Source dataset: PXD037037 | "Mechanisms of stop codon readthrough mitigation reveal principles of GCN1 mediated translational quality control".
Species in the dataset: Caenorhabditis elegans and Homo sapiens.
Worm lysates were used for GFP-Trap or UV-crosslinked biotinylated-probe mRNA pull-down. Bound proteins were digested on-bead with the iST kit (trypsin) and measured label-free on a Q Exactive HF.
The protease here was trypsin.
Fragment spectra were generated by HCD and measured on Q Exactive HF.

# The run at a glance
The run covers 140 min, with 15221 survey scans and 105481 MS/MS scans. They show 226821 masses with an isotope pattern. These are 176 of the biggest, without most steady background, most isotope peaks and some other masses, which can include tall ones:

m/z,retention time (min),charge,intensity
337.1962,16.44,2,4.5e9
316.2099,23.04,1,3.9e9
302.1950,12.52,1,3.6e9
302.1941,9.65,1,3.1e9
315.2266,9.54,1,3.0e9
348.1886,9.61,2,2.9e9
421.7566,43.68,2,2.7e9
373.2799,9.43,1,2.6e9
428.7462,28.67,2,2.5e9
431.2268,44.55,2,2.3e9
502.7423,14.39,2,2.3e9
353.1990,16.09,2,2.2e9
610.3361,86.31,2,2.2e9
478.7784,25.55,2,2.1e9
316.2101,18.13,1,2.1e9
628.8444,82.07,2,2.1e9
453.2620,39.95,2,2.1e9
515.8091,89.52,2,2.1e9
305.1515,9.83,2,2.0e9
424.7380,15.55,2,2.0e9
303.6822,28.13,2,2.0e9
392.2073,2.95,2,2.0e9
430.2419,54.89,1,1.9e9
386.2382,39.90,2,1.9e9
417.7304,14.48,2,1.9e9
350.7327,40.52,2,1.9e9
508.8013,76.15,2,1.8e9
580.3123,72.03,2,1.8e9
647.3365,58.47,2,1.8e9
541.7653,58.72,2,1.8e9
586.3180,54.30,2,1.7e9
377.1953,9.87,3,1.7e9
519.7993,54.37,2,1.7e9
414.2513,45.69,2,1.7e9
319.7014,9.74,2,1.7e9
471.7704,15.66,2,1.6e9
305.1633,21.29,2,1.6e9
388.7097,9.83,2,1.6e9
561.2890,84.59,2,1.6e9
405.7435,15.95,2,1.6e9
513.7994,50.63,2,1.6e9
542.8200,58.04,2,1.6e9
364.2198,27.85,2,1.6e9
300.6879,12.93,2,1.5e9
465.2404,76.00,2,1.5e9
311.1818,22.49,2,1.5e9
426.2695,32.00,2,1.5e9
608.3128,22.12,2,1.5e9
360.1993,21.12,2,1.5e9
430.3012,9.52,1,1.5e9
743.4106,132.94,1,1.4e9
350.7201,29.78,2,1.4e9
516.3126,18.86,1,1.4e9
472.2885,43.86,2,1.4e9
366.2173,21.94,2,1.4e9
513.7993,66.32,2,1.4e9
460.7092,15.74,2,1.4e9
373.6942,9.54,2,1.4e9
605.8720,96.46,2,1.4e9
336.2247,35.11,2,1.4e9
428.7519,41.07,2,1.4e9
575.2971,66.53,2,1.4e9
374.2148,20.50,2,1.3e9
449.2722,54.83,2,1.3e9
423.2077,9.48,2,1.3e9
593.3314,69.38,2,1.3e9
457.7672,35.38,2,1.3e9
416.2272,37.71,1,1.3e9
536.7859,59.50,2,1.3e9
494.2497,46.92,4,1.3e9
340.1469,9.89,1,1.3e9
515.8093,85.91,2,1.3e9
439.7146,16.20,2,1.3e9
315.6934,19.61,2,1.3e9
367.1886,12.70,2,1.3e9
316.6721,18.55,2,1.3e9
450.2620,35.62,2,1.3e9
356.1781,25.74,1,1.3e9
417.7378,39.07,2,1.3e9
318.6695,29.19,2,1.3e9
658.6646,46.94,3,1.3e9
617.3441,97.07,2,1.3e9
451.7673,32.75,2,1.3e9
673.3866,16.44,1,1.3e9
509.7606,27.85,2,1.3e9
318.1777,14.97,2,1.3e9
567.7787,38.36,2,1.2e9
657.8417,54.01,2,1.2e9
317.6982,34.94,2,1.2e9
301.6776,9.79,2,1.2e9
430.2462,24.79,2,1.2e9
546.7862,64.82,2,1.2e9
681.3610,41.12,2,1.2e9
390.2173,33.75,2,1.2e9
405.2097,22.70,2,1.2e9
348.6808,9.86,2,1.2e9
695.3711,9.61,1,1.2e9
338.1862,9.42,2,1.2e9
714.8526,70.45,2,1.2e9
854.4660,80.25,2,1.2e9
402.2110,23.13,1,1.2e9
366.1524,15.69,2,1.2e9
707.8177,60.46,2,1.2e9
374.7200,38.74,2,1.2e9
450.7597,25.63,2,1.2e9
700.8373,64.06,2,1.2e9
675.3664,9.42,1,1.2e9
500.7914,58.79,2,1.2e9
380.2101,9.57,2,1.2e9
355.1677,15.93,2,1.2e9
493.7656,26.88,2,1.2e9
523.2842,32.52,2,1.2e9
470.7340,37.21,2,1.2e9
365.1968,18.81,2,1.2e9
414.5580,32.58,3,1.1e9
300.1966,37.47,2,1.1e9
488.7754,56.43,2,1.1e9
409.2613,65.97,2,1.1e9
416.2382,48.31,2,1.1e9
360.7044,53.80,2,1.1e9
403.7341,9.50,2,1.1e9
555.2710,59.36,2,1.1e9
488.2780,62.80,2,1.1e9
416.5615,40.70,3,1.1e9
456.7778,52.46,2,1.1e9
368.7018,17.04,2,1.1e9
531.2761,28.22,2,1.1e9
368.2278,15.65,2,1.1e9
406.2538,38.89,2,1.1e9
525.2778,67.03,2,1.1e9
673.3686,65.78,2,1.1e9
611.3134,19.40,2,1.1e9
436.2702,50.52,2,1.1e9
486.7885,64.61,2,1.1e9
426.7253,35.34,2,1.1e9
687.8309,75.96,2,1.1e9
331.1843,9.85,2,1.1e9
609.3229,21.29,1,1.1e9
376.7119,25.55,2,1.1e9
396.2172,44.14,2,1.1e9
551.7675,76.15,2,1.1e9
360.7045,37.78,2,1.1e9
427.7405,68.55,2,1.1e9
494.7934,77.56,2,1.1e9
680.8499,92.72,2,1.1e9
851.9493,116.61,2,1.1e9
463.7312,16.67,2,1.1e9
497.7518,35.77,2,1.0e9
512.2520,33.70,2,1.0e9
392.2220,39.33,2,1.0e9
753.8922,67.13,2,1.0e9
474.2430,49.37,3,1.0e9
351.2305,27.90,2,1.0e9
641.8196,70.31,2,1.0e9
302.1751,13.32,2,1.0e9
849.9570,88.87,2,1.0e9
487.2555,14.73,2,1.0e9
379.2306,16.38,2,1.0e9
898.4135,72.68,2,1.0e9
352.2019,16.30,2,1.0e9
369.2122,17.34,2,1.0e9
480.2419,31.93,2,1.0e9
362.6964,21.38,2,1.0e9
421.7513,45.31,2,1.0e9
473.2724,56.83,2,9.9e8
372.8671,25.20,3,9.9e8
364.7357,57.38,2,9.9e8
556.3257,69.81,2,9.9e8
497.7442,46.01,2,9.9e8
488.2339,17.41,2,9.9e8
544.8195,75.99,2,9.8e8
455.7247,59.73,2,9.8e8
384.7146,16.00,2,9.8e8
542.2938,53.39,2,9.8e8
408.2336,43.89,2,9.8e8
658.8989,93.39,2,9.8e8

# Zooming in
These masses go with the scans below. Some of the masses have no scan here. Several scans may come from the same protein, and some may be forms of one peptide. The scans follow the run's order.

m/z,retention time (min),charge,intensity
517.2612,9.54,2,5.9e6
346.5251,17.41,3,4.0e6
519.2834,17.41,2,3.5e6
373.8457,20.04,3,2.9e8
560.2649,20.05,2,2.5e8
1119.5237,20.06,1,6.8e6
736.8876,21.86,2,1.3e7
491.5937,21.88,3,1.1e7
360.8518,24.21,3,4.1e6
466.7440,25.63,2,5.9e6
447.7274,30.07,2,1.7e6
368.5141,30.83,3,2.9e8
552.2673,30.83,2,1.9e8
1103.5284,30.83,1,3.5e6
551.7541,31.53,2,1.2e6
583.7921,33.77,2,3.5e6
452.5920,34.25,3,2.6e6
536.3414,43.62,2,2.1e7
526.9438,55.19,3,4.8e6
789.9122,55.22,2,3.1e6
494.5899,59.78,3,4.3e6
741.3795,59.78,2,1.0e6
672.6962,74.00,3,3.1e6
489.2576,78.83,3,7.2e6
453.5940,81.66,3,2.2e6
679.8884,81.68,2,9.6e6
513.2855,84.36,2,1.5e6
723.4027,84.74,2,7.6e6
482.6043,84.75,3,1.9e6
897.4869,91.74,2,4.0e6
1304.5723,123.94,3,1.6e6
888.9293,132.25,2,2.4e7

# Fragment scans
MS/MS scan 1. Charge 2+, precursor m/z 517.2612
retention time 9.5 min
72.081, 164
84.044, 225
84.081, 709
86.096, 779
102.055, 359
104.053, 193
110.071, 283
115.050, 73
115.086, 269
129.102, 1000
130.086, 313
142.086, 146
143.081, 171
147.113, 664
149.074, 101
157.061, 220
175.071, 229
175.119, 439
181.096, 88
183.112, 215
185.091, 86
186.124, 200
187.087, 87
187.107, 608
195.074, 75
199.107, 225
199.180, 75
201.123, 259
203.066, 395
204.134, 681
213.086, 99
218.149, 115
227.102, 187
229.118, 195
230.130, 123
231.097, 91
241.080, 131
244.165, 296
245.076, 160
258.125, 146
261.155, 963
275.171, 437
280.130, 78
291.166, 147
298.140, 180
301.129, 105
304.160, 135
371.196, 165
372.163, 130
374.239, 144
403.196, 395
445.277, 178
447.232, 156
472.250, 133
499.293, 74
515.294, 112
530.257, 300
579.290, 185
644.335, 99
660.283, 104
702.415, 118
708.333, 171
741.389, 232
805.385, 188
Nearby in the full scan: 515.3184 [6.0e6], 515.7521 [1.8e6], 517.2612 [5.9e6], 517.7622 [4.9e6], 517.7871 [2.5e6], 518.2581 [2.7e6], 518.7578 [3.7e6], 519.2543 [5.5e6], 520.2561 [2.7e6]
Fragment ions: y1+ (147.11), y2+ (204.13), y3+ (275.17), y4+ (374.24), y5+ (445.28), y7+ (702.42), b2+ (203.07), b6+ (660.28), y1-H2O+ (129.10), y1-NH3+ (130.09), y2-H2O+ (186.12), y2-NH3+ (187.11), a2+ (175.07), immonium V (72.08), immonium E-H2O (84.04), immonium K-NH3 (84.08), immonium E (102.06)
Candidate: SDEK[+58.0055]AAVAGK
Certainty: more likely than not, 75%
Alternatives: none in contention
Protein: Large ribosomal subunit protein uL4 (RPL4, P36578, Homo sapiens), if the peptide is right

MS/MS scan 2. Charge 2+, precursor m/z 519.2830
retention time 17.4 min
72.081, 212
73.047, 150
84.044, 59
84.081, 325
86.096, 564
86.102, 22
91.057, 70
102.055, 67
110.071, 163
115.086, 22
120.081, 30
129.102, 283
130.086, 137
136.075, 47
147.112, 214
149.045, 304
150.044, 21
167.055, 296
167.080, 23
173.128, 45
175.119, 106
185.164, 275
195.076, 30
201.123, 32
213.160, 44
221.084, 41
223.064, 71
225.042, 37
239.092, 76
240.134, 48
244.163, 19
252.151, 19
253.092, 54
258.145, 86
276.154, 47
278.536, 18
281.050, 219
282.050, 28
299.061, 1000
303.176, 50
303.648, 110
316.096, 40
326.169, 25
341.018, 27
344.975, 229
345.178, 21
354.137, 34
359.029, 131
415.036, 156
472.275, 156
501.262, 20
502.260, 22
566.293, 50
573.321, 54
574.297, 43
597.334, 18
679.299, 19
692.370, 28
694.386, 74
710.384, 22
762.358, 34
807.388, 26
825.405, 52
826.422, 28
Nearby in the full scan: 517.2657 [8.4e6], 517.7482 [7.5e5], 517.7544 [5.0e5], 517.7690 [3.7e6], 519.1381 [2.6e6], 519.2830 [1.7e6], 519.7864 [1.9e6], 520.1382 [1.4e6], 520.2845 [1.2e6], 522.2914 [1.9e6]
Fragment ions: y1+ (147.11), y2+ (276.15), y4+ (472.28), y5+ (573.32), y6+ (710.38), y7+ (825.41), b2+ (213.16), b5+ (566.29), y1-H2O+ (129.10), y1-NH3+ (130.09), y2-H2O+ (258.15), y6-H2O+ (692.37), y7-H2O+ (807.39), a2+ (185.16), int(PVE) (326.17), int(DHT) (354.14), immonium V (72.08), immonium E-H2O (84.04), immonium K-NH3 (84.08), immonium L/I (86.10), immonium E (102.06), immonium H (110.07)
Candidate: VIDHTPVEK
Certainty: almost certain, 99%
Alternatives: none in contention
Protein: Msx2-interacting protein (SPEN, Q96T58, Homo sapiens)

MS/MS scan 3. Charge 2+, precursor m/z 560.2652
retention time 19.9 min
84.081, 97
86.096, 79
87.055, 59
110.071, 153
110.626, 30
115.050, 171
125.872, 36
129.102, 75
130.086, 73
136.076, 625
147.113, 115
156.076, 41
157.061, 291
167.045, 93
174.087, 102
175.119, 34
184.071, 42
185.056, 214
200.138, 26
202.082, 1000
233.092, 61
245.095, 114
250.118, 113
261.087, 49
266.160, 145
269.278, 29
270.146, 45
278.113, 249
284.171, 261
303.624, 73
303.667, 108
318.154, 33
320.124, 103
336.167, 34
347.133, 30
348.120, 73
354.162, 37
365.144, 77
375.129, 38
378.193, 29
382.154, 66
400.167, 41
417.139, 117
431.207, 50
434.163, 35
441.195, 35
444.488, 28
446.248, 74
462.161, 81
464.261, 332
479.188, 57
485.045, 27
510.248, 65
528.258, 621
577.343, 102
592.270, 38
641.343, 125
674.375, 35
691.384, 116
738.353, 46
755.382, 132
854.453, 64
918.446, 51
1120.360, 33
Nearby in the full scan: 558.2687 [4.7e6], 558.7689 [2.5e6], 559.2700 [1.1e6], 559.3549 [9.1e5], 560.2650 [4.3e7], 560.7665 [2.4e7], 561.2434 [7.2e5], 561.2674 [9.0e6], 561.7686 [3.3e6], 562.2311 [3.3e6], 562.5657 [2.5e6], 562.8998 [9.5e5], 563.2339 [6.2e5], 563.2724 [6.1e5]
Fragment ions: y1+ (147.11), y2+ (284.17), y3+ (431.21), y4+ (528.26), y5+ (641.34), y6+ (755.38), y6++ (378.19), y7+ (918.45), b2+ (202.08), b3+ (365.14), b4+ (479.19), b5+ (592.27), y1-H2O+ (129.10), y1-NH3+ (130.09), y2-H2O+ (266.16), y4-CH4SO+ (464.26), y4-H2O+ (510.25), y5-CH4SO+ (577.34), y6-CH4SO+ (691.38), y6-NH3+ (738.35), y7-CH4SO+ (854.45), b2-H2O+ (184.07), b2-NH3+ (185.06), b3-H2O+ (347.13), b3-NH3+ (348.12), b4-NH3+ (462.16), a2+ (174.09), int(PM[+15.9949]) (245.10), int(NY-CO) (250.12), int(NY) (278.11), int(PM[+15.9949]H) (382.15), immonium K-NH3 (84.08), immonium L/I (86.10), immonium N (87.06), immonium H (110.07), immonium Y (136.08)
Candidate: SNYNLPM[+15.9949]HK
Certainty: almost certain, 99%
Alternatives: none in contention
Protein: Large ribosomal subunit protein uL4 (RPL4, P36578, Homo sapiens)

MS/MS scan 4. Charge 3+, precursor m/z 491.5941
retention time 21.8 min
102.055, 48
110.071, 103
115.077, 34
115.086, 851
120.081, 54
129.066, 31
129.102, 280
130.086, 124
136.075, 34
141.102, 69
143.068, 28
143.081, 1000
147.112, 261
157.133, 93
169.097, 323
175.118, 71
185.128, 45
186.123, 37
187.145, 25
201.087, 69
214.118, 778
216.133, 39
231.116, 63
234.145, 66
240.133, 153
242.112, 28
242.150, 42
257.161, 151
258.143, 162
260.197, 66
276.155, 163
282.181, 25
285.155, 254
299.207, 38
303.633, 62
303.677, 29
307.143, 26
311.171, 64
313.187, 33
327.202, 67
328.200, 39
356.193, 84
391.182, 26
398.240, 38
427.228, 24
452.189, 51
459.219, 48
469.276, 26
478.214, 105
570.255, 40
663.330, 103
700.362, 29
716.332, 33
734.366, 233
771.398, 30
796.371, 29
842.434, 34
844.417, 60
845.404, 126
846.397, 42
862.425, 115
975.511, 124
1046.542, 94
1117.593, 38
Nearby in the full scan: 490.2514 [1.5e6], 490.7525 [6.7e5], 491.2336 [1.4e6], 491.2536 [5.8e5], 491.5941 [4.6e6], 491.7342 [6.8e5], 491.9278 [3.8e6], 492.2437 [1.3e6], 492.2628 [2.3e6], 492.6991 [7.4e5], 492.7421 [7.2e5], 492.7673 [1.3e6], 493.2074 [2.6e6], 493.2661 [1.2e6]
Fragment ions: y1+ (147.11), y2+ (276.16), y3+ (391.18), y4+ (478.21), y5+ (663.33), y6+ (734.37), y7+ (862.43), y8+ (975.51), y9+ (1046.54), y10+ (1117.59), b2+ (143.08), b3+ (214.12), b4+ (285.16), b5+ (356.19), b6+ (427.23), y1-H2O+ (129.10), y1-NH3+ (130.09), y2-H2O+ (258.14), y7-H2O+ (844.42), y7-NH3+ (845.40), a2+ (115.09), a3+ (186.12), a4+ (257.16), a5+ (328.20), int(AL-CO) (157.13), int(AL) (185.13), int(LQ) (242.15), int(ALQ) (313.19), int(AAAL) (327.20), int(AK[+57.0215]SD) (459.22), immonium E (102.06)
Candidate: AAAAAAALQAK[+57.0215]SDEK
Certainty: more likely than not, 75%
Alternatives: none in contention
Protein: Large ribosomal subunit protein uL4 (RPL4, P36578, Homo sapiens), if the peptide is right

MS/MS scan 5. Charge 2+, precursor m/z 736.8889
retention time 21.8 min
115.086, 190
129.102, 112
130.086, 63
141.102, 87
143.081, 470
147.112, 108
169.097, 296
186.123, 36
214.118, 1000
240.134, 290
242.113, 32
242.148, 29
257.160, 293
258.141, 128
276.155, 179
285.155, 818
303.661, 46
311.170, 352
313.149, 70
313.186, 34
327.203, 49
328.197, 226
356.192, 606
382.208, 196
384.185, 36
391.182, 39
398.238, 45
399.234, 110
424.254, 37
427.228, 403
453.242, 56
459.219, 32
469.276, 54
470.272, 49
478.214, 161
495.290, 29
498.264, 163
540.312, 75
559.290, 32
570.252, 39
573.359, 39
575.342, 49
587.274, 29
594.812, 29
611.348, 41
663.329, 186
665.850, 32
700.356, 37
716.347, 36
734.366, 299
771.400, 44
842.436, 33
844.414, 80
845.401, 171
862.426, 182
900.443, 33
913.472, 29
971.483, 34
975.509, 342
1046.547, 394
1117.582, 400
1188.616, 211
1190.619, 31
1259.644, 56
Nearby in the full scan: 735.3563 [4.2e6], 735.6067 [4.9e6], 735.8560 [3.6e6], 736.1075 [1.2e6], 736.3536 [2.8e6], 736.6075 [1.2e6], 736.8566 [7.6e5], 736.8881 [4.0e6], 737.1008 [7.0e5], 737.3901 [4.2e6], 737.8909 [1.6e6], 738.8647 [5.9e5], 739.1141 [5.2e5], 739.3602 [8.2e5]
Fragment ions: y1+ (147.11), y2+ (276.16), y3+ (391.18), y4+ (478.21), y5+ (663.33), y6+ (734.37), y7+ (862.43), y8+ (975.51), y9+ (1046.55), y10+ (1117.58), y10++ (559.29), y11+ (1188.62), y11++ (594.81), y13++ (665.85), b2+ (143.08), b3+ (214.12), b4+ (285.16), b5+ (356.19), b6+ (427.23), b7+ (498.26), b8+ (611.35), y1-H2O+ (129.10), y1-NH3+ (130.09), y2-H2O+ (258.14), y7-H2O+ (844.41), y7-NH3+ (845.40), a2+ (115.09), a3+ (186.12), a4+ (257.16), a5+ (328.20), a6+ (399.23), a7+ (470.27), int(LQ) (242.15), int(ALQ) (313.19), int(AAAL) (327.20), int(AK[+57.0215]SD) (459.22)
Candidate: AAAAAAALQAK[+57.0215]SDEK
Certainty: highly likely, 90%
Alternatives: none in contention
Protein: Large ribosomal subunit protein uL4 (RPL4, P36578, Homo sapiens)

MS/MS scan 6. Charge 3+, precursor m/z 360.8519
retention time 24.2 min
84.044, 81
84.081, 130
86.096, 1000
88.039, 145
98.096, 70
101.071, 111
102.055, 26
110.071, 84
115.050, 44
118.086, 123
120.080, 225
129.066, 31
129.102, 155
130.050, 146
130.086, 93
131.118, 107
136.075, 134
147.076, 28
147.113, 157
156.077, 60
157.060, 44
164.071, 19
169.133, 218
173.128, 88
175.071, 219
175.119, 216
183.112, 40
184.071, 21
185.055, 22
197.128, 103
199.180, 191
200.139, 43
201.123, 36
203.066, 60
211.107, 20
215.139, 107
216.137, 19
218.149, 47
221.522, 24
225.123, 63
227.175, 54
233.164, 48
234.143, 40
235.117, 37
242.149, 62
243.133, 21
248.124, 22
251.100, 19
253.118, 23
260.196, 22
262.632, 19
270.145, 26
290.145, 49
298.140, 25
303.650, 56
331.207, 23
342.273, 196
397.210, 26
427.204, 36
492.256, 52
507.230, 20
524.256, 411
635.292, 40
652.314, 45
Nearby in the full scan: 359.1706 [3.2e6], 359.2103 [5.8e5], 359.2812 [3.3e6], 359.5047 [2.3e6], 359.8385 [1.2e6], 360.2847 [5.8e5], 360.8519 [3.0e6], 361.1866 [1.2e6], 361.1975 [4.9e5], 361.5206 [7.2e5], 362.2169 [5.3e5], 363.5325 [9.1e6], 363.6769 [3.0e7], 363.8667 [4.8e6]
Fragment ions: y1+ (175.12), y2+ (290.15), y3+ (427.20), y4+ (524.26), y4++ (262.63), y5+ (652.31), b2+ (203.07), y4-NH3+ (507.23), y5-NH3+ (635.29), b2-H2O+ (185.06), b3-H2O+ (298.14), a1+ (88.04), a2+ (175.07), int(SL-CO) (173.13), int(SL-H2O) (183.11), int(LI-CO) (199.18), int(SL) (201.12), int(LI) (227.18), int(PH) (235.12), int(IQ) (242.15), immonium Q-NH3 (84.04), immonium L/I (86.10), immonium Q (101.07), immonium H (110.07)
Candidate: DSLIQPHDR
Certainty: almost certain, 99%
Alternatives: none in contention
Protein: Inner nuclear membrane protein Man1 (LEMD3, Q9Y2U8, Homo sapiens)

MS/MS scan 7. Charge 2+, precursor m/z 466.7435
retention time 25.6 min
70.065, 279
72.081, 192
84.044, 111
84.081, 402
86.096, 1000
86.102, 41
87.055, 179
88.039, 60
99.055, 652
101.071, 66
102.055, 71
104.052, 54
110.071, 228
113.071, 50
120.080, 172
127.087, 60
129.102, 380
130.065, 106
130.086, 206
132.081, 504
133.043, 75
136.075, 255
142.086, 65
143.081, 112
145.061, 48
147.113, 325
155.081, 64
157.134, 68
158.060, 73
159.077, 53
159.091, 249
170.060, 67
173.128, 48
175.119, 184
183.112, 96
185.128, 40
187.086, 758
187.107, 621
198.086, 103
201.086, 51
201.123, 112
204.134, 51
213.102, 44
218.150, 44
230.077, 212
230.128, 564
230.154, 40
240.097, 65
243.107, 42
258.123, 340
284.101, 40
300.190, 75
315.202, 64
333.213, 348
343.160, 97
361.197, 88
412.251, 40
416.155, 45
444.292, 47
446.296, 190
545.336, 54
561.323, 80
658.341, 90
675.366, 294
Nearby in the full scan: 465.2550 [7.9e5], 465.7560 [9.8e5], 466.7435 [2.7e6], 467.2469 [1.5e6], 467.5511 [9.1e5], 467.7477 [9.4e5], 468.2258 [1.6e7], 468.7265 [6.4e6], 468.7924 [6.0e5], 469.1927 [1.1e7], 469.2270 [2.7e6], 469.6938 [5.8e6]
Fragment ions: y1+ (147.11), y2+ (333.21), y3+ (446.30), y4+ (561.32), y5+ (675.37), b2+ (258.12), y1-H2O+ (129.10), y1-NH3+ (130.09), y2-H2O+ (315.20), y5-NH3+ (658.34), a2+ (230.13), int(NDI) (343.16), int(WND) (416.16), immonium K-NH3 (84.08), immonium L/I (86.10), immonium N (87.06), immonium D (88.04), immonium W (159.09)
Candidate: AWNDIK[+58.0055]K
Certainty: more likely than not, 75%
Alternatives: none in contention
Protein: Large ribosomal subunit protein uL4 (RPL4, P36578, Homo sapiens), if the peptide is right

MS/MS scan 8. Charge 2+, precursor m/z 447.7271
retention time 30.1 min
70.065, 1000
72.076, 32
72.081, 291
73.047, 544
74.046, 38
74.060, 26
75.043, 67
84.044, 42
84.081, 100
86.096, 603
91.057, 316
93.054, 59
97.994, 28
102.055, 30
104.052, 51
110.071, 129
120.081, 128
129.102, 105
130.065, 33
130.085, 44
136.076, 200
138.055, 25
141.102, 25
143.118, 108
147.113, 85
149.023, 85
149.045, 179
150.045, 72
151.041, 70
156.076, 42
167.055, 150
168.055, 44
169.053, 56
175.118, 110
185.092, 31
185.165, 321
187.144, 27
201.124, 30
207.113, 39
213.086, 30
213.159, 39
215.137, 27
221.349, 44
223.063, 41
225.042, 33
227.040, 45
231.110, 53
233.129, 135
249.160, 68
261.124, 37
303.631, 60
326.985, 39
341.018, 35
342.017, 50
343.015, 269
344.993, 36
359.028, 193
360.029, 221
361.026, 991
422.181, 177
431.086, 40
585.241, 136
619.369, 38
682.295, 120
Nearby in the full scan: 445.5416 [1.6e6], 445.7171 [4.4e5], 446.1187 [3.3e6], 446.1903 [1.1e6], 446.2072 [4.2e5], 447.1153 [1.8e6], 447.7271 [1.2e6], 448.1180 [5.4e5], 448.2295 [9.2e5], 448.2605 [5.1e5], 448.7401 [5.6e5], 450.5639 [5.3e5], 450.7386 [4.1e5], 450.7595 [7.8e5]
Fragment ions: y1+ (175.12), y3+ (422.18), y4+ (585.24), y5+ (682.30), b2+ (213.16), a2+ (185.17), immonium P (70.07), immonium V (72.08), immonium L/I (86.10), immonium Y (136.08)
Candidate: LVPYSC[+57.0215]R
Certainty: highly likely, 95%
Alternatives: none in contention
Protein: Inner nuclear membrane protein Man1 (LEMD3, Q9Y2U8, Homo sapiens)

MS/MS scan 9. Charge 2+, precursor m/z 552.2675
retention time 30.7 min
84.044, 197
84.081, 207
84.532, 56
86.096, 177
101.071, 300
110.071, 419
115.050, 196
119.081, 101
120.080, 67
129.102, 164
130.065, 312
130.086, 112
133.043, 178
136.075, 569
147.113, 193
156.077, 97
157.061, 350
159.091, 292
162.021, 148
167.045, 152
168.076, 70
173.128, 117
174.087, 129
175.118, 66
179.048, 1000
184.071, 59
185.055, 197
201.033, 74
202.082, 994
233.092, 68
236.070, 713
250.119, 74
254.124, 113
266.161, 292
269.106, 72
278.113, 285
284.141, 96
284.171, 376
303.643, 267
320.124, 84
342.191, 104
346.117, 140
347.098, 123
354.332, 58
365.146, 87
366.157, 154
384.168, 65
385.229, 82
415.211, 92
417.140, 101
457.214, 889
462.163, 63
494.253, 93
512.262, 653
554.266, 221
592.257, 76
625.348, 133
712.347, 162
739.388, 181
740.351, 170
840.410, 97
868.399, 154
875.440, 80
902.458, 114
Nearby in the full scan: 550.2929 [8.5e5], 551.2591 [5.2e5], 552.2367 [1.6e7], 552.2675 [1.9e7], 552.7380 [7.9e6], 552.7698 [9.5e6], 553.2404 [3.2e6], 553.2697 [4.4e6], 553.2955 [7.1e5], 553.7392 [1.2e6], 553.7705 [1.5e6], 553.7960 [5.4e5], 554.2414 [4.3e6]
Relative to scan 3, the neutral mass is about 16.00 Da lighter. The peaks in common include scan 3's b2+, b3+, y1+ and y2+. Shifted by that mass: that scan's y3+ to 415.21, y4+ to 512.26, y5+ to 625.35, y6+ to 739.39, y7+ to 902.46.
Fragment ions: y1+ (147.11), y2+ (284.17), y3+ (415.21), y4+ (512.26), y5+ (625.35), y6+ (739.39), y7+ (902.46), b2+ (202.08), b3+ (365.15), y1-H2O+ (129.10), y1-NH3+ (130.09), y2-H2O+ (266.16), y4-H2O+ (494.25), b2-H2O+ (184.07), b2-NH3+ (185.06), b4-NH3+ (462.16), a2+ (174.09), int(PMH) (366.16), immonium K-NH3 (84.08), immonium L/I (86.10), immonium H (110.07), immonium Y (136.08)
Candidate: SNYNLPMHK
Certainty: almost certain, 99%
Alternatives: none in contention
Protein: Large ribosomal subunit protein uL4 (RPL4, P36578, Homo sapiens)
Another precursor seems to contribute: NRADPWQGC[+57.0215] (2+), giving y1+ (179.05), y2+ (236.07), b4+ (457.21), b5+ (554.27), b6+ (740.35), b7+ (868.40)

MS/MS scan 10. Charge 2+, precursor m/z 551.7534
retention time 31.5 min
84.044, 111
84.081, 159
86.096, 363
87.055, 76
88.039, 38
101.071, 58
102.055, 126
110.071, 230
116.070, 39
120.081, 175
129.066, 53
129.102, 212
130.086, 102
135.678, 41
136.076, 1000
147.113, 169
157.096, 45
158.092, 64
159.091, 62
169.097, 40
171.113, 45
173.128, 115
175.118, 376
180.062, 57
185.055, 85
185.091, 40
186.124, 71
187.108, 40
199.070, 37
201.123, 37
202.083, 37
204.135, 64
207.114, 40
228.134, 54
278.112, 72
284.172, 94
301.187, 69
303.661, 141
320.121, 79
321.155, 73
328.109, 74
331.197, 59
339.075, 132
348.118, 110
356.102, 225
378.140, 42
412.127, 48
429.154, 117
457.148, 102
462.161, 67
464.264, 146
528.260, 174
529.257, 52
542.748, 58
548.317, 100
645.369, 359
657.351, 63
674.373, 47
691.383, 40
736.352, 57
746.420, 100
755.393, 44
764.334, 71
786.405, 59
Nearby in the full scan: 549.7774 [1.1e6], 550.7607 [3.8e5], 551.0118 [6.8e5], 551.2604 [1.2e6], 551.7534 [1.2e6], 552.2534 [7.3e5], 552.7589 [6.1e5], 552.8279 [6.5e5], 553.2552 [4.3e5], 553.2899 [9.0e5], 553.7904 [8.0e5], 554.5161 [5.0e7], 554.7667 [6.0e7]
Against scan 3, the neutral mass is about 17.02 Da lighter. The peaks in common include that scan's y1+, y2+, y4+ and y6+. Moved by the same mass: that scan's b2+ to 185.06, b3+ to 348.12, b4+ to 462.16.
Fragment ions: y1+ (147.11), y2+ (284.17), y4+ (528.26), y6+ (755.39), b2+ (185.06), b3+ (348.12), b4+ (462.16), y1-H2O+ (129.10), y1-NH3+ (130.09), y4-CH4SO+ (464.26), y6-CH4SO+ (691.38), a3+ (320.12), parent-H2O++ (542.75), immonium K-NH3 (84.08), immonium L/I (86.10), immonium N (87.06), immonium H (110.07), immonium Y (136.08)
Candidate: SN[-17.0265]YNLPM[+15.9949]HK
Certainty: about even, 55%
Alternatives: none in contention
Protein: Large ribosomal subunit protein uL4 (RPL4, P36578, Homo sapiens), if the peptide is right

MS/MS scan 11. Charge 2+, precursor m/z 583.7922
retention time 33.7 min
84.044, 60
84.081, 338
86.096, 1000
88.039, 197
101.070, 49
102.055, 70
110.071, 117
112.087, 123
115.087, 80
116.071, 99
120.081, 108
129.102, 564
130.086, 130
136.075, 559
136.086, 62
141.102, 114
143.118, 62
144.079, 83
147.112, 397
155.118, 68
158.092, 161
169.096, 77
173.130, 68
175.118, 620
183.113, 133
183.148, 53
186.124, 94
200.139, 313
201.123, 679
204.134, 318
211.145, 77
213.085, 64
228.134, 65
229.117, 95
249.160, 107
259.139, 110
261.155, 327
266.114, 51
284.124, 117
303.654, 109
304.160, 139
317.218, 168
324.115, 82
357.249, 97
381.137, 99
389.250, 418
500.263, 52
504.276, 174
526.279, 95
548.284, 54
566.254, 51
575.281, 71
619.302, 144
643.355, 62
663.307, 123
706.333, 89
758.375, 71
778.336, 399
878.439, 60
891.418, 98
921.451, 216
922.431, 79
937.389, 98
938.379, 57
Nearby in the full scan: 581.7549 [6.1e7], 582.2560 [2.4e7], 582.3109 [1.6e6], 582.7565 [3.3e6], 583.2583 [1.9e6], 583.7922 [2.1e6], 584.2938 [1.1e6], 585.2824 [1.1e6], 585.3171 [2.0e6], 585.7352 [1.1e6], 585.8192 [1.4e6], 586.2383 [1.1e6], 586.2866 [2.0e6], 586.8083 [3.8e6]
Fragment ions: y1+ (175.12), y3+ (389.25), y4+ (504.28), y5+ (619.30), y8++ (526.28), b2+ (229.12), b4+ (548.28), b5+ (663.31), b6+ (778.34), b7+ (891.42), y1-NH3+ (158.09), y2-NH3+ (259.14), y6-NH3+ (758.38), a1+ (88.04), a2+ (201.12), parent-NH3++ (575.28), immonium L/I (86.10), immonium R-NH3 (112.09), immonium Y (136.08)
Candidate: DIYRDDITR
Certainty: almost certain, 99%
Alternatives: none in contention
Protein: Msx2-interacting protein (SPEN, Q96T58, Homo sapiens)

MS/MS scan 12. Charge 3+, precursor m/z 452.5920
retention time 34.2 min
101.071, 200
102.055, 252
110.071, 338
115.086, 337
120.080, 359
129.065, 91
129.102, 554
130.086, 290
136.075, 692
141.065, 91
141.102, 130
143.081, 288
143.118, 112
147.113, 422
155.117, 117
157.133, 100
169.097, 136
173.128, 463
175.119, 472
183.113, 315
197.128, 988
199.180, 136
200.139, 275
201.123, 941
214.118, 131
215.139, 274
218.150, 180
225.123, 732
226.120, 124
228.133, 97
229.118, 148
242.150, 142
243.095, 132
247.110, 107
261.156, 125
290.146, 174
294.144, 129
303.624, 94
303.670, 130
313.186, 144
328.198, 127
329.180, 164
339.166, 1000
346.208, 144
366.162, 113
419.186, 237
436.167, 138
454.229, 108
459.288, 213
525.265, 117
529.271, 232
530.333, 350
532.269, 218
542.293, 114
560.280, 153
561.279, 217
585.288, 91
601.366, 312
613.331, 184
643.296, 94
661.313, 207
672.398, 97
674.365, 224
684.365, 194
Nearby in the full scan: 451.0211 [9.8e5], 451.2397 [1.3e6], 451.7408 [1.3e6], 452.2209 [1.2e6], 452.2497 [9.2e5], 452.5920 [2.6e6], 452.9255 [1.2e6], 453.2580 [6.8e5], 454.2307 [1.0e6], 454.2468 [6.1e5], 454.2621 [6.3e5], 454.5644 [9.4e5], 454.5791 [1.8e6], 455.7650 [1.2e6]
Fragment ions: y1+ (147.11), y2+ (218.15), y3+ (346.21), y4+ (459.29), y5+ (530.33), y6+ (601.37), y7+ (672.40), b5+ (542.29), b6+ (613.33), b7+ (684.37), y1-H2O+ (129.10), y1-NH3+ (130.09), y2-H2O+ (200.14), y2-NH3+ (201.12), y3-NH3+ (329.18), y7-NH3++ (328.20), b4-NH3+ (454.23), b5-NH3+ (525.27), int(AAA) (214.12), int(ALQ) (313.19), immonium Q (101.07)
Candidate: VDK[+57.0215]AAAAAAALQAK
Certainty: about even, 55%
Alternatives: [+57.0215]-VDKAAAAAAALQAK, less likely, 20%
Protein: Large ribosomal subunit protein uL4 (RPL4, P36578, Homo sapiens), if the peptide is right

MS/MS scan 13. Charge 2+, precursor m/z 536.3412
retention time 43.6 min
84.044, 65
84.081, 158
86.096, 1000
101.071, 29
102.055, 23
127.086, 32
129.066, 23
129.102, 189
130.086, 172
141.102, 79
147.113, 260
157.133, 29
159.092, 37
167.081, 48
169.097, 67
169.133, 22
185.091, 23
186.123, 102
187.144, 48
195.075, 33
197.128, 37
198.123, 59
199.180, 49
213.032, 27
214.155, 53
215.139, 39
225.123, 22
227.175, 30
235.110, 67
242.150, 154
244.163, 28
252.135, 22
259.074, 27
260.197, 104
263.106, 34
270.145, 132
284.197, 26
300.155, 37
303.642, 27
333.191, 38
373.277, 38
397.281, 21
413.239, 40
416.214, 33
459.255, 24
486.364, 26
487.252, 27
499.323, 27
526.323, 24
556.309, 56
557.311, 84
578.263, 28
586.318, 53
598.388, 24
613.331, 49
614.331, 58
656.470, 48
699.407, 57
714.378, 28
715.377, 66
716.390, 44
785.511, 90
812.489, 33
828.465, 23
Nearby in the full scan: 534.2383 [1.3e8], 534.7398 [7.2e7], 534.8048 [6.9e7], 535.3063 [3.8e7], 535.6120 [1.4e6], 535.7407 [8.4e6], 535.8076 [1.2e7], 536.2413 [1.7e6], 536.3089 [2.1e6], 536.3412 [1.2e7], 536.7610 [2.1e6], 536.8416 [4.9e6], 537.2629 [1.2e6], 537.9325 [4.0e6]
Fragment ions: y1+ (147.11), y2+ (260.20), y3+ (373.28), y4+ (486.36), y6+ (656.47), y7+ (785.51), b3+ (416.21), b4+ (487.25), b5+ (586.32), b6+ (699.41), b7+ (812.49), y1-H2O+ (129.10), y1-NH3+ (130.09), b2-NH3+ (270.15), a4+ (459.26), int(LL-CO) (199.18), int(LL) (227.18), int(AVL) (284.20), int(EAV) (300.16), int(AVLL) (397.28), int(EAVL) (413.24), immonium E-H2O (84.04), immonium K-NH3 (84.08), immonium L/I (86.10), immonium E (102.06)
Candidate: TK[+57.0215]EAVLLLK
Certainty: more likely than not, 70%
Alternatives: none in contention
Protein: Large ribosomal subunit protein uL4 (RPL4, P36578, Homo sapiens), if the peptide is right

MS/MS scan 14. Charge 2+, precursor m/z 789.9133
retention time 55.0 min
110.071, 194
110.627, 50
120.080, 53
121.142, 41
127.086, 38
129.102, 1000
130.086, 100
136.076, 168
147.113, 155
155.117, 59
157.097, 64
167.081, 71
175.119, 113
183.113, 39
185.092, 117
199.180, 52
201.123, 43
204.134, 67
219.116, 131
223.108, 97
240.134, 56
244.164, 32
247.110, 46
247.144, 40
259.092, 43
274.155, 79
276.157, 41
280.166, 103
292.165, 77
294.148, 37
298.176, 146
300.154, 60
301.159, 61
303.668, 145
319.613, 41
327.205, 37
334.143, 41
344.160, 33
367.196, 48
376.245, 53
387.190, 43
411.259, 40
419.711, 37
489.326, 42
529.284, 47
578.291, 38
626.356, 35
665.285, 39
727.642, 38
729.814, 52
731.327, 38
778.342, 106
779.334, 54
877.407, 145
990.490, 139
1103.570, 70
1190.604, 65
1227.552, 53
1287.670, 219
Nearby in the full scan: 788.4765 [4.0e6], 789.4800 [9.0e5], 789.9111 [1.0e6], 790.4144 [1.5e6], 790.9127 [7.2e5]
Fragment ions: y1+ (147.11), y2+ (276.16), y6+ (778.34), y7+ (877.41), y8+ (990.49), y9+ (1103.57), y10+ (1190.60), y11+ (1287.67), b2+ (292.17), y1-H2O+ (129.10), y1-NH3+ (130.09), y3-H2O+ (387.19), b2-H2O+ (274.16), b9-H2O++ (529.28), int(PSI-H2O) (280.17), int(PSI) (298.18), int(IVN) (327.21), int(PSII) (411.26), immonium Y (136.08)
Candidate: KYPSIIVNC[+57.0215]VEEK
Certainty: almost certain, 99%
Alternatives: none in contention
Protein: 5'-3' exoribonuclease 2 (XRN2, Q9H0D6, Homo sapiens)

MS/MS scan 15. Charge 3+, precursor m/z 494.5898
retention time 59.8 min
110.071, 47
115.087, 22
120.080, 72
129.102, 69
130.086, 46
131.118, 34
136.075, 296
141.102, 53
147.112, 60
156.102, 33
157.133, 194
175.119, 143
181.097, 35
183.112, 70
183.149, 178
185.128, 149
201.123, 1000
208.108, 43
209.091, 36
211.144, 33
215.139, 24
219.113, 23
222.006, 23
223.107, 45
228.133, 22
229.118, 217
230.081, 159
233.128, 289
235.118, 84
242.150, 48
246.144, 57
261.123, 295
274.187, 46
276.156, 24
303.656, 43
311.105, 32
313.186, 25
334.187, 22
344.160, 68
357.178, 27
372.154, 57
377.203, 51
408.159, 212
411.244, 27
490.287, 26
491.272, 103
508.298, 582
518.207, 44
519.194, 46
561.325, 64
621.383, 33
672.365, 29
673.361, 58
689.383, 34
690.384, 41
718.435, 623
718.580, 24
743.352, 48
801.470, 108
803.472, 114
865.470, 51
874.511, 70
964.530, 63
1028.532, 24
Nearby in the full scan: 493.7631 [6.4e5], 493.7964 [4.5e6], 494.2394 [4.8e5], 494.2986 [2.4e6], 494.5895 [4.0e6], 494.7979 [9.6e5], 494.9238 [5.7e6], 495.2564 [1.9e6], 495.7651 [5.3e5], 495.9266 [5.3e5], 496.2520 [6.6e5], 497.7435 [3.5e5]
Fragment ions: y1+ (175.12), y2+ (274.19), y3+ (411.24), y4+ (508.30), y5+ (621.38), y6+ (718.44), y7+ (865.47), y8+ (1028.53), b2+ (229.12), b3+ (357.18), y4-NH3+ (491.27), y7-CH4SO+ (801.47), y8-CH4SO+ (964.53), a2+ (201.12), int(PI-CO) (183.15), int(PI) (211.14), int(PY-CO) (233.13), int(PH) (235.12), int(LQ) (242.15), int(PY) (261.12), int(YM[+15.9949]) (311.11), int(PHV) (334.19), int(PYM[+15.9949]) (408.16), immonium H (110.07), immonium Y (136.08)
Candidate: DLQPYM[+15.9949]PIPHVR
Certainty: almost certain, 99%
Alternatives: none in contention
Protein: Inner nuclear membrane protein Man1 (LEMD3, Q9Y2U8, Homo sapiens)
Another precursor seems to contribute: LALQALTEK (2+), giving y1+ (147.11), b2+ (185.13), y2+ (276.16), y3+ (377.20), y4+ (490.29), y5+ (561.33), y6+ (689.38)

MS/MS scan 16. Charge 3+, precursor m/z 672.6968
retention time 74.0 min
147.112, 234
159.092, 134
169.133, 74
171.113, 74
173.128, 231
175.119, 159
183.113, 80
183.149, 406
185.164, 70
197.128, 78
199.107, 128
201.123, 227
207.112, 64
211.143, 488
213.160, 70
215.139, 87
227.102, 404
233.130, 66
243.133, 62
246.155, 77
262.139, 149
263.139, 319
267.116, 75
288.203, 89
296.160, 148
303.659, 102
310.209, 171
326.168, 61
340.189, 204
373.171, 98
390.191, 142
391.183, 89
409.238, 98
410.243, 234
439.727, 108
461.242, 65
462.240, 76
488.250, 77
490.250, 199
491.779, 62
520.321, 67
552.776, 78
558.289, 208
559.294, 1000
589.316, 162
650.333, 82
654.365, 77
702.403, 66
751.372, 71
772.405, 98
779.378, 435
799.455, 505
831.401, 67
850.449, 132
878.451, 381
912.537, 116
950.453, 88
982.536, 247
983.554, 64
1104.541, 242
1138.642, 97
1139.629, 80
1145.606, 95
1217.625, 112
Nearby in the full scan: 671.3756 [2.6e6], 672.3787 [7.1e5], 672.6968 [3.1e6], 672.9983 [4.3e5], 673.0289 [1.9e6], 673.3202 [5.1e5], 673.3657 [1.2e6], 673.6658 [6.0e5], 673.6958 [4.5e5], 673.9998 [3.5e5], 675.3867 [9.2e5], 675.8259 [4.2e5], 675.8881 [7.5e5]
Fragment ions: y1+ (147.11), y2+ (262.14), y3+ (391.18), y4+ (490.25), y5+ (589.32), y6+ (702.40), y7+ (799.46), y8+ (912.54), y10+ (1138.64), b5+ (650.33), b6+ (779.38), b6++ (390.19), b7+ (878.45), b7++ (439.73), b8++ (488.25), b9+ (1104.54), b9++ (552.78), b10+ (1217.63), y3-H2O+ (373.17), a7+ (850.45), int(PLV) (310.21), int(EVP) (326.17), int(PEL) (340.19)
Candidate: GH[+57.0215]RIEEVPELPLVVEDK
Certainty: about even, 55%
Alternatives: GHRIE[+57.0215]EVPELPLVVEDK, less likely, 10%; [+57.0215]-GHRIEEVPELPLVVEDK, less likely, 5%
Protein: Large ribosomal subunit protein uL4 (RPL4, P36578, Homo sapiens), if the peptide is right

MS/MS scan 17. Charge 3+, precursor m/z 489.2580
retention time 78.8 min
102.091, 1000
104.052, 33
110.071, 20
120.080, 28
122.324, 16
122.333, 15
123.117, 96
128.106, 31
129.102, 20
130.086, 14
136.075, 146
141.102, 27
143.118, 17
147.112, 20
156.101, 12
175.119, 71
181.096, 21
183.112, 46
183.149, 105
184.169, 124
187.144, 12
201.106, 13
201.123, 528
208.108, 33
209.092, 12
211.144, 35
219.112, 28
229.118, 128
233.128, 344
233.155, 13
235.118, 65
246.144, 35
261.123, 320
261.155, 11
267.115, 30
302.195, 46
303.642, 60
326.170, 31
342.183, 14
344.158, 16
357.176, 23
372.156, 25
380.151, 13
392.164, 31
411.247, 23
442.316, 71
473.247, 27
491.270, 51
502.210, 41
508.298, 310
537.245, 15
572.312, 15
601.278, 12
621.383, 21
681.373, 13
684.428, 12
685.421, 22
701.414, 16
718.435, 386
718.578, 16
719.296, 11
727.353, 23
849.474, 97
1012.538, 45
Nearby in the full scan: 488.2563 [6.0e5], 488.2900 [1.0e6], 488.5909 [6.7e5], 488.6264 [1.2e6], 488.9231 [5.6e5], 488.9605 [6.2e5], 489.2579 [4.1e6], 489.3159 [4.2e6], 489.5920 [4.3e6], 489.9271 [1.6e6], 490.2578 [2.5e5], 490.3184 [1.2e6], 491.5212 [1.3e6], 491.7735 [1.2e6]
Relative to scan 15, the neutral mass is about 16.00 Da lighter. The peaks in common include scan 15's b2+, b3+, y1+, y3+, y4+, y5+ and y6+. Shifted by that mass: that scan's y7+ to 849.47, y8+ to 1012.54.
Fragment ions: y1+ (175.12), y3+ (411.25), y4+ (508.30), y5+ (621.38), y6+ (718.44), y7+ (849.47), y8+ (1012.54), b2+ (229.12), b3+ (357.18), y4-NH3+ (491.27), y6-NH3+ (701.41), a2+ (201.12), int(MPI) (342.18), int(PYM) (392.16), immonium M (104.05), immonium H (110.07), immonium Y (136.08)
Candidate: DLQPYMPIPHVR
Certainty: almost certain, 99%
Alternatives: none in contention
Protein: Inner nuclear membrane protein Man1 (LEMD3, Q9Y2U8, Homo sapiens)

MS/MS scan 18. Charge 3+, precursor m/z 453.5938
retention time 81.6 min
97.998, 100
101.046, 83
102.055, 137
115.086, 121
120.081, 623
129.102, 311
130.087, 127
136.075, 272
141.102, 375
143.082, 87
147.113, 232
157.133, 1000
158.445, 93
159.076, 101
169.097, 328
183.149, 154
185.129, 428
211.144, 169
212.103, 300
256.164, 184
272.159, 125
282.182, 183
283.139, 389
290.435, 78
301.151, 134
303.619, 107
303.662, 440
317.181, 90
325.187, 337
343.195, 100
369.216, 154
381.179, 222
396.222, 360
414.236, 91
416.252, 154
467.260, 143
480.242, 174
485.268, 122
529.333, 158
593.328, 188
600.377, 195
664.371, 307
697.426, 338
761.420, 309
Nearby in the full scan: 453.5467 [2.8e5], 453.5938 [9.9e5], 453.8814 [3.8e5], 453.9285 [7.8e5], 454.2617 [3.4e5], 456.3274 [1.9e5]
Fragment ions: y1+ (147.11), y3+ (381.18), y4+ (480.24), y5+ (593.33), y6+ (664.37), y7+ (761.42), b2+ (185.13), b3+ (256.16), b5+ (414.24), b6+ (485.27), y1-H2O+ (129.10), y1-NH3+ (130.09), y3-CH4SO+ (317.18), y4-CH4SO+ (416.25), y5-CH4SO+ (529.33), y7-CH4SO+ (697.43), b5-H2O+ (396.22), b6-H2O+ (467.26), a2+ (157.13), int(SAL) (272.16), int(ALP) (282.18), int(AASA) (301.15), int(LAAS) (343.20)
Candidate: ALAASALPALVM[+15.9949]SK
Certainty: almost certain, 98%
Alternatives: none in contention
Protein: Large ribosomal subunit protein uL4 (RPL4, P36578, Homo sapiens)

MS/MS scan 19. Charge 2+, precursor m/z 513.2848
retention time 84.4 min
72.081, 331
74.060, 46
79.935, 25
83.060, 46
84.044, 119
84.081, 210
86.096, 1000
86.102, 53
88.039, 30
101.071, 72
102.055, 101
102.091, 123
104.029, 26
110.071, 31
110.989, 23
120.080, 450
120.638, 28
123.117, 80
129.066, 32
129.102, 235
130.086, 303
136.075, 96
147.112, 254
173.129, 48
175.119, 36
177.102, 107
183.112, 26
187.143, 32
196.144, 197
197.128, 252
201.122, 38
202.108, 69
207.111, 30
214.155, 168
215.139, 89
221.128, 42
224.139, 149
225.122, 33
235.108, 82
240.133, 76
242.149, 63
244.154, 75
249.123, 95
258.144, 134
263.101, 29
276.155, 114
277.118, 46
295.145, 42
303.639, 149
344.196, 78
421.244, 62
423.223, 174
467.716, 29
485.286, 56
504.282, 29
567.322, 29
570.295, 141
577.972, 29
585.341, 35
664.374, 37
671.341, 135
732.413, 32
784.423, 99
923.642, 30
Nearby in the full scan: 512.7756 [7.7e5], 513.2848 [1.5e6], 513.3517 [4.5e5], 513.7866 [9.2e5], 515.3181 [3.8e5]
Fragment ions: y1+ (147.11), y2+ (276.16), y3+ (423.22), y4+ (570.30), y5+ (671.34), y6+ (784.42), b2+ (242.15), y1-H2O+ (129.10), y1-NH3+ (130.09), y2-H2O+ (258.14), b2-H2O+ (224.14), b2-NH3+ (225.12), b5-H2O+ (585.34), b6-H2O+ (732.41), a1+ (101.07), a2+ (214.16), parent-H2O++ (504.28), int(LT-CO) (187.14), int(LT-H2O) (197.13), int(LT) (215.14), int(TF-CO) (221.13), int(TF) (249.12), int(FE) (277.12), int(FF) (295.15), immonium T (74.06), immonium E-H2O (84.04), immonium K-NH3 (84.08), immonium L/I (86.10), immonium E (102.06), immonium F (120.08)
Candidate: QLLTFFEK
Certainty: almost certain, 99%
Alternatives: none in contention
Protein: GDNF family receptor alpha-3 (GFRA3, O60609, Homo sapiens)

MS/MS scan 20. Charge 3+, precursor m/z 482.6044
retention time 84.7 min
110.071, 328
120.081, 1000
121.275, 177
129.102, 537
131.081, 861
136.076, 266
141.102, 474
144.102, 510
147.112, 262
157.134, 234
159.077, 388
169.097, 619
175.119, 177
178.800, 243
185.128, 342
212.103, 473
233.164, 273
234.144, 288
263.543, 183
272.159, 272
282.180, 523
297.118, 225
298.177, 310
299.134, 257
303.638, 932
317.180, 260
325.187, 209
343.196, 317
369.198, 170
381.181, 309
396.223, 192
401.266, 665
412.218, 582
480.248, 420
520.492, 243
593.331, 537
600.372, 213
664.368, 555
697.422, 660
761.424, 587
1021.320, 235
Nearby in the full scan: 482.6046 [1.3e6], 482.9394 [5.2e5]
Relative to scan 18, this peptide measures about 87.03 Da heavier. Shared peaks include scan 18's y1+, y3+, y4+, y5+, y6+ and y7+. Moved by the same mass: that scan's b2+ to 272.16 (b3+ here), b3+ to 343.20 (b4+ here).
Fragment ions: y1+ (147.11), y2+ (234.14), y3+ (381.18), y4+ (480.25), y5+ (593.33), y6+ (664.37), y7+ (761.42), b2+ (159.08), b3+ (272.16), b4+ (343.20), y1-H2O+ (129.10), y3-CH4SO+ (317.18), y6-CH4SO+ (600.37), y7-CH4SO+ (697.42), b4-H2O+ (325.19), b5-H2O+ (396.22), a2+ (131.08), int(ALP) (282.18)
Candidate: SALAASALPALVM[+15.9949]SK
Certainty: almost certain, 99%
Alternatives: none in contention
Protein: Large ribosomal subunit protein uL4 (RPL4, P36578, Homo sapiens)

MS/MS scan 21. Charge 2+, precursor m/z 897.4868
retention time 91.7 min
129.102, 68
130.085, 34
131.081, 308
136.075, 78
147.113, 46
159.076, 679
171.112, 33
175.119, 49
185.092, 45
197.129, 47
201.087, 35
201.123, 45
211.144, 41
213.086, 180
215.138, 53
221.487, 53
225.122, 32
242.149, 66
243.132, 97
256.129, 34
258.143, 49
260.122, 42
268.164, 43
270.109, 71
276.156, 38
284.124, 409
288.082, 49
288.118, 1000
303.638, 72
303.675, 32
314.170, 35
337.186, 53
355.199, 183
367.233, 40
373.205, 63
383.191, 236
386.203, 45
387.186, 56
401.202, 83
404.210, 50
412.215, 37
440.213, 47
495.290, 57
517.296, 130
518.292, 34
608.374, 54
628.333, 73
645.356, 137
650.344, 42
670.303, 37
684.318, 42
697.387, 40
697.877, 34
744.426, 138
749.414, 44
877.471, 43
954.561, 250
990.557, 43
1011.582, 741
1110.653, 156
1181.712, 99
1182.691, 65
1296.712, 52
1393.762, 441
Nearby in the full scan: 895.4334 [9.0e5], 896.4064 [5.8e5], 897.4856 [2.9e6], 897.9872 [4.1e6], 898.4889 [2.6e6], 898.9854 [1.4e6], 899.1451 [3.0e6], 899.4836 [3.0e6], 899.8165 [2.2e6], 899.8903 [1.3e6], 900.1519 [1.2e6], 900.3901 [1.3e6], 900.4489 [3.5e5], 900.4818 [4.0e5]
Fragment ions: y1+ (147.11), y2+ (276.16), y3+ (404.21), y4+ (517.30), y5+ (645.36), y6+ (744.43), y8+ (954.56), y9+ (1011.58), y10+ (1110.65), y12+ (1296.71), y13+ (1393.76), y13++ (697.39), b2+ (159.08), b3+ (288.12), b4+ (401.20), b7+ (684.32), y1-H2O+ (129.10), y1-NH3+ (130.09), y2-H2O+ (258.14), y3-H2O+ (386.20), y3-NH3+ (387.19), y5-NH3+ (628.33), b3-H2O+ (270.11), b4-H2O+ (383.19), a2+ (131.08), a3+ (260.12), a4+ (373.21), int(AV) (171.11), int(PD-CO) (185.09), int(AE) (201.09), int(LP) (211.14), int(PD) (213.09), int(EL-CO) (215.14), int(EL-H2O) (225.12), int(QL) (242.15), int(EL) (243.13), int(GPI) (268.16), int(PDA) (284.12), int(AEL) (314.17), int(VGPI) (367.23), int(PDAVG) (440.21)
Candidate: SAELPDAVGPIVQLQEK
Certainty: almost certain, 99%
Alternatives: none in contention
Protein: KH domain-containing RNA-binding protein QKI (QKI, Q96PU8, Homo sapiens)

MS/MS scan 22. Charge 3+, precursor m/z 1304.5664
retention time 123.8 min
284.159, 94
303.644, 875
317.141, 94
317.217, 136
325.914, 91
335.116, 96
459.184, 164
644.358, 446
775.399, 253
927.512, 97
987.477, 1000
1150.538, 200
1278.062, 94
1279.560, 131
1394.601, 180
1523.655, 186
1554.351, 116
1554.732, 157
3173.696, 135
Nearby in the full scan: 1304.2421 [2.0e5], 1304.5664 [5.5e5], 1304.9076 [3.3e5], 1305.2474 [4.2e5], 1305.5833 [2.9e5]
Fragment ions: -
Candidate: unidentified

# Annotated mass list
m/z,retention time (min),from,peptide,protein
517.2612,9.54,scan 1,SDEK[+58.0055]AAVAGK (uncertain),"RPL4, if the peptide is right"
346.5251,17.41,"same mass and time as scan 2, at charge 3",VIDHTPVEK,SPEN
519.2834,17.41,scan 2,VIDHTPVEK,SPEN
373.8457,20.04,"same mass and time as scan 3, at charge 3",SNYNLPM[+15.9949]HK,RPL4
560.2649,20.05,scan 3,SNYNLPM[+15.9949]HK,RPL4
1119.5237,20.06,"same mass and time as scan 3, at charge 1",SNYNLPM[+15.9949]HK,RPL4
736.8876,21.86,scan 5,AAAAAAALQAK[+57.0215]SDEK,RPL4
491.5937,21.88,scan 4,AAAAAAALQAK[+57.0215]SDEK (uncertain),"RPL4, if the peptide is right"
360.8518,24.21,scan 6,DSLIQPHDR,LEMD3
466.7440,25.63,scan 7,AWNDIK[+58.0055]K (uncertain),"RPL4, if the peptide is right"
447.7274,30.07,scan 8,LVPYSC[+57.0215]R,LEMD3
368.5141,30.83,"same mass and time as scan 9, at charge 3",SNYNLPMHK,RPL4
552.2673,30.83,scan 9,SNYNLPMHK,RPL4
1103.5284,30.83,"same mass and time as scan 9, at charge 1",SNYNLPMHK,RPL4
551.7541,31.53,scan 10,SN[-17.0265]YNLPM[+15.9949]HK (uncertain),"RPL4, if the peptide is right"
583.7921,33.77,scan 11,DIYRDDITR,SPEN
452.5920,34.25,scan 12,VDK[+57.0215]AAAAAAALQAK (uncertain),"RPL4, if the peptide is right"
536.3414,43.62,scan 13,TK[+57.0215]EAVLLLK (uncertain),"RPL4, if the peptide is right"
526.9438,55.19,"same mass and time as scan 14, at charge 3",KYPSIIVNC[+57.0215]VEEK,XRN2
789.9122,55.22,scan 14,KYPSIIVNC[+57.0215]VEEK,XRN2
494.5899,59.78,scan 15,DLQPYM[+15.9949]PIPHVR,LEMD3
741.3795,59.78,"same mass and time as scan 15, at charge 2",DLQPYM[+15.9949]PIPHVR,LEMD3
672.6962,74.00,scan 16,GH[+57.0215]RIEEVPELPLVVEDK (uncertain),"RPL4, if the peptide is right"
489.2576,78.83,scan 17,DLQPYMPIPHVR,LEMD3
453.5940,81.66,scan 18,ALAASALPALVM[+15.9949]SK,RPL4
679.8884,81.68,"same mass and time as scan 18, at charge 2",ALAASALPALVM[+15.9949]SK,RPL4
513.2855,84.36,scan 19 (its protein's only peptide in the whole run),QLLTFFEK,GFRA3 (rests on one peptide)
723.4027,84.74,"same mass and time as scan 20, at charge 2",SALAASALPALVM[+15.9949]SK,RPL4
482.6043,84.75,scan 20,SALAASALPALVM[+15.9949]SK,RPL4
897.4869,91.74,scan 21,SAELPDAVGPIVQLQEK,QKI
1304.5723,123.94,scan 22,unknown,-
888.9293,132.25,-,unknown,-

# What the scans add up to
- Scans 2 and 11: 2 peptides of Msx2-interacting protein (SPEN, Q96T58, Homo sapiens). These scans cover residues 218-226 and 890-898 of its 3664 residues.
- Scans 3, 5, 9, 18 and 20: 4 peptides of Large ribosomal subunit protein uL4 (RPL4, P36578, Homo sapiens). These scans cover residues 126-140, 275-283 and 354-368 of its 427 residues. Scans 1, 4, 7, 10, 12, 13 and 16 may belong here too.
- Scans 6, 8, 15 and 17: 3 peptides of Inner nuclear membrane protein Man1 (LEMD3, Q9Y2U8, Homo sapiens). These scans cover residues 249-255 and 689-709 of its 911 residues.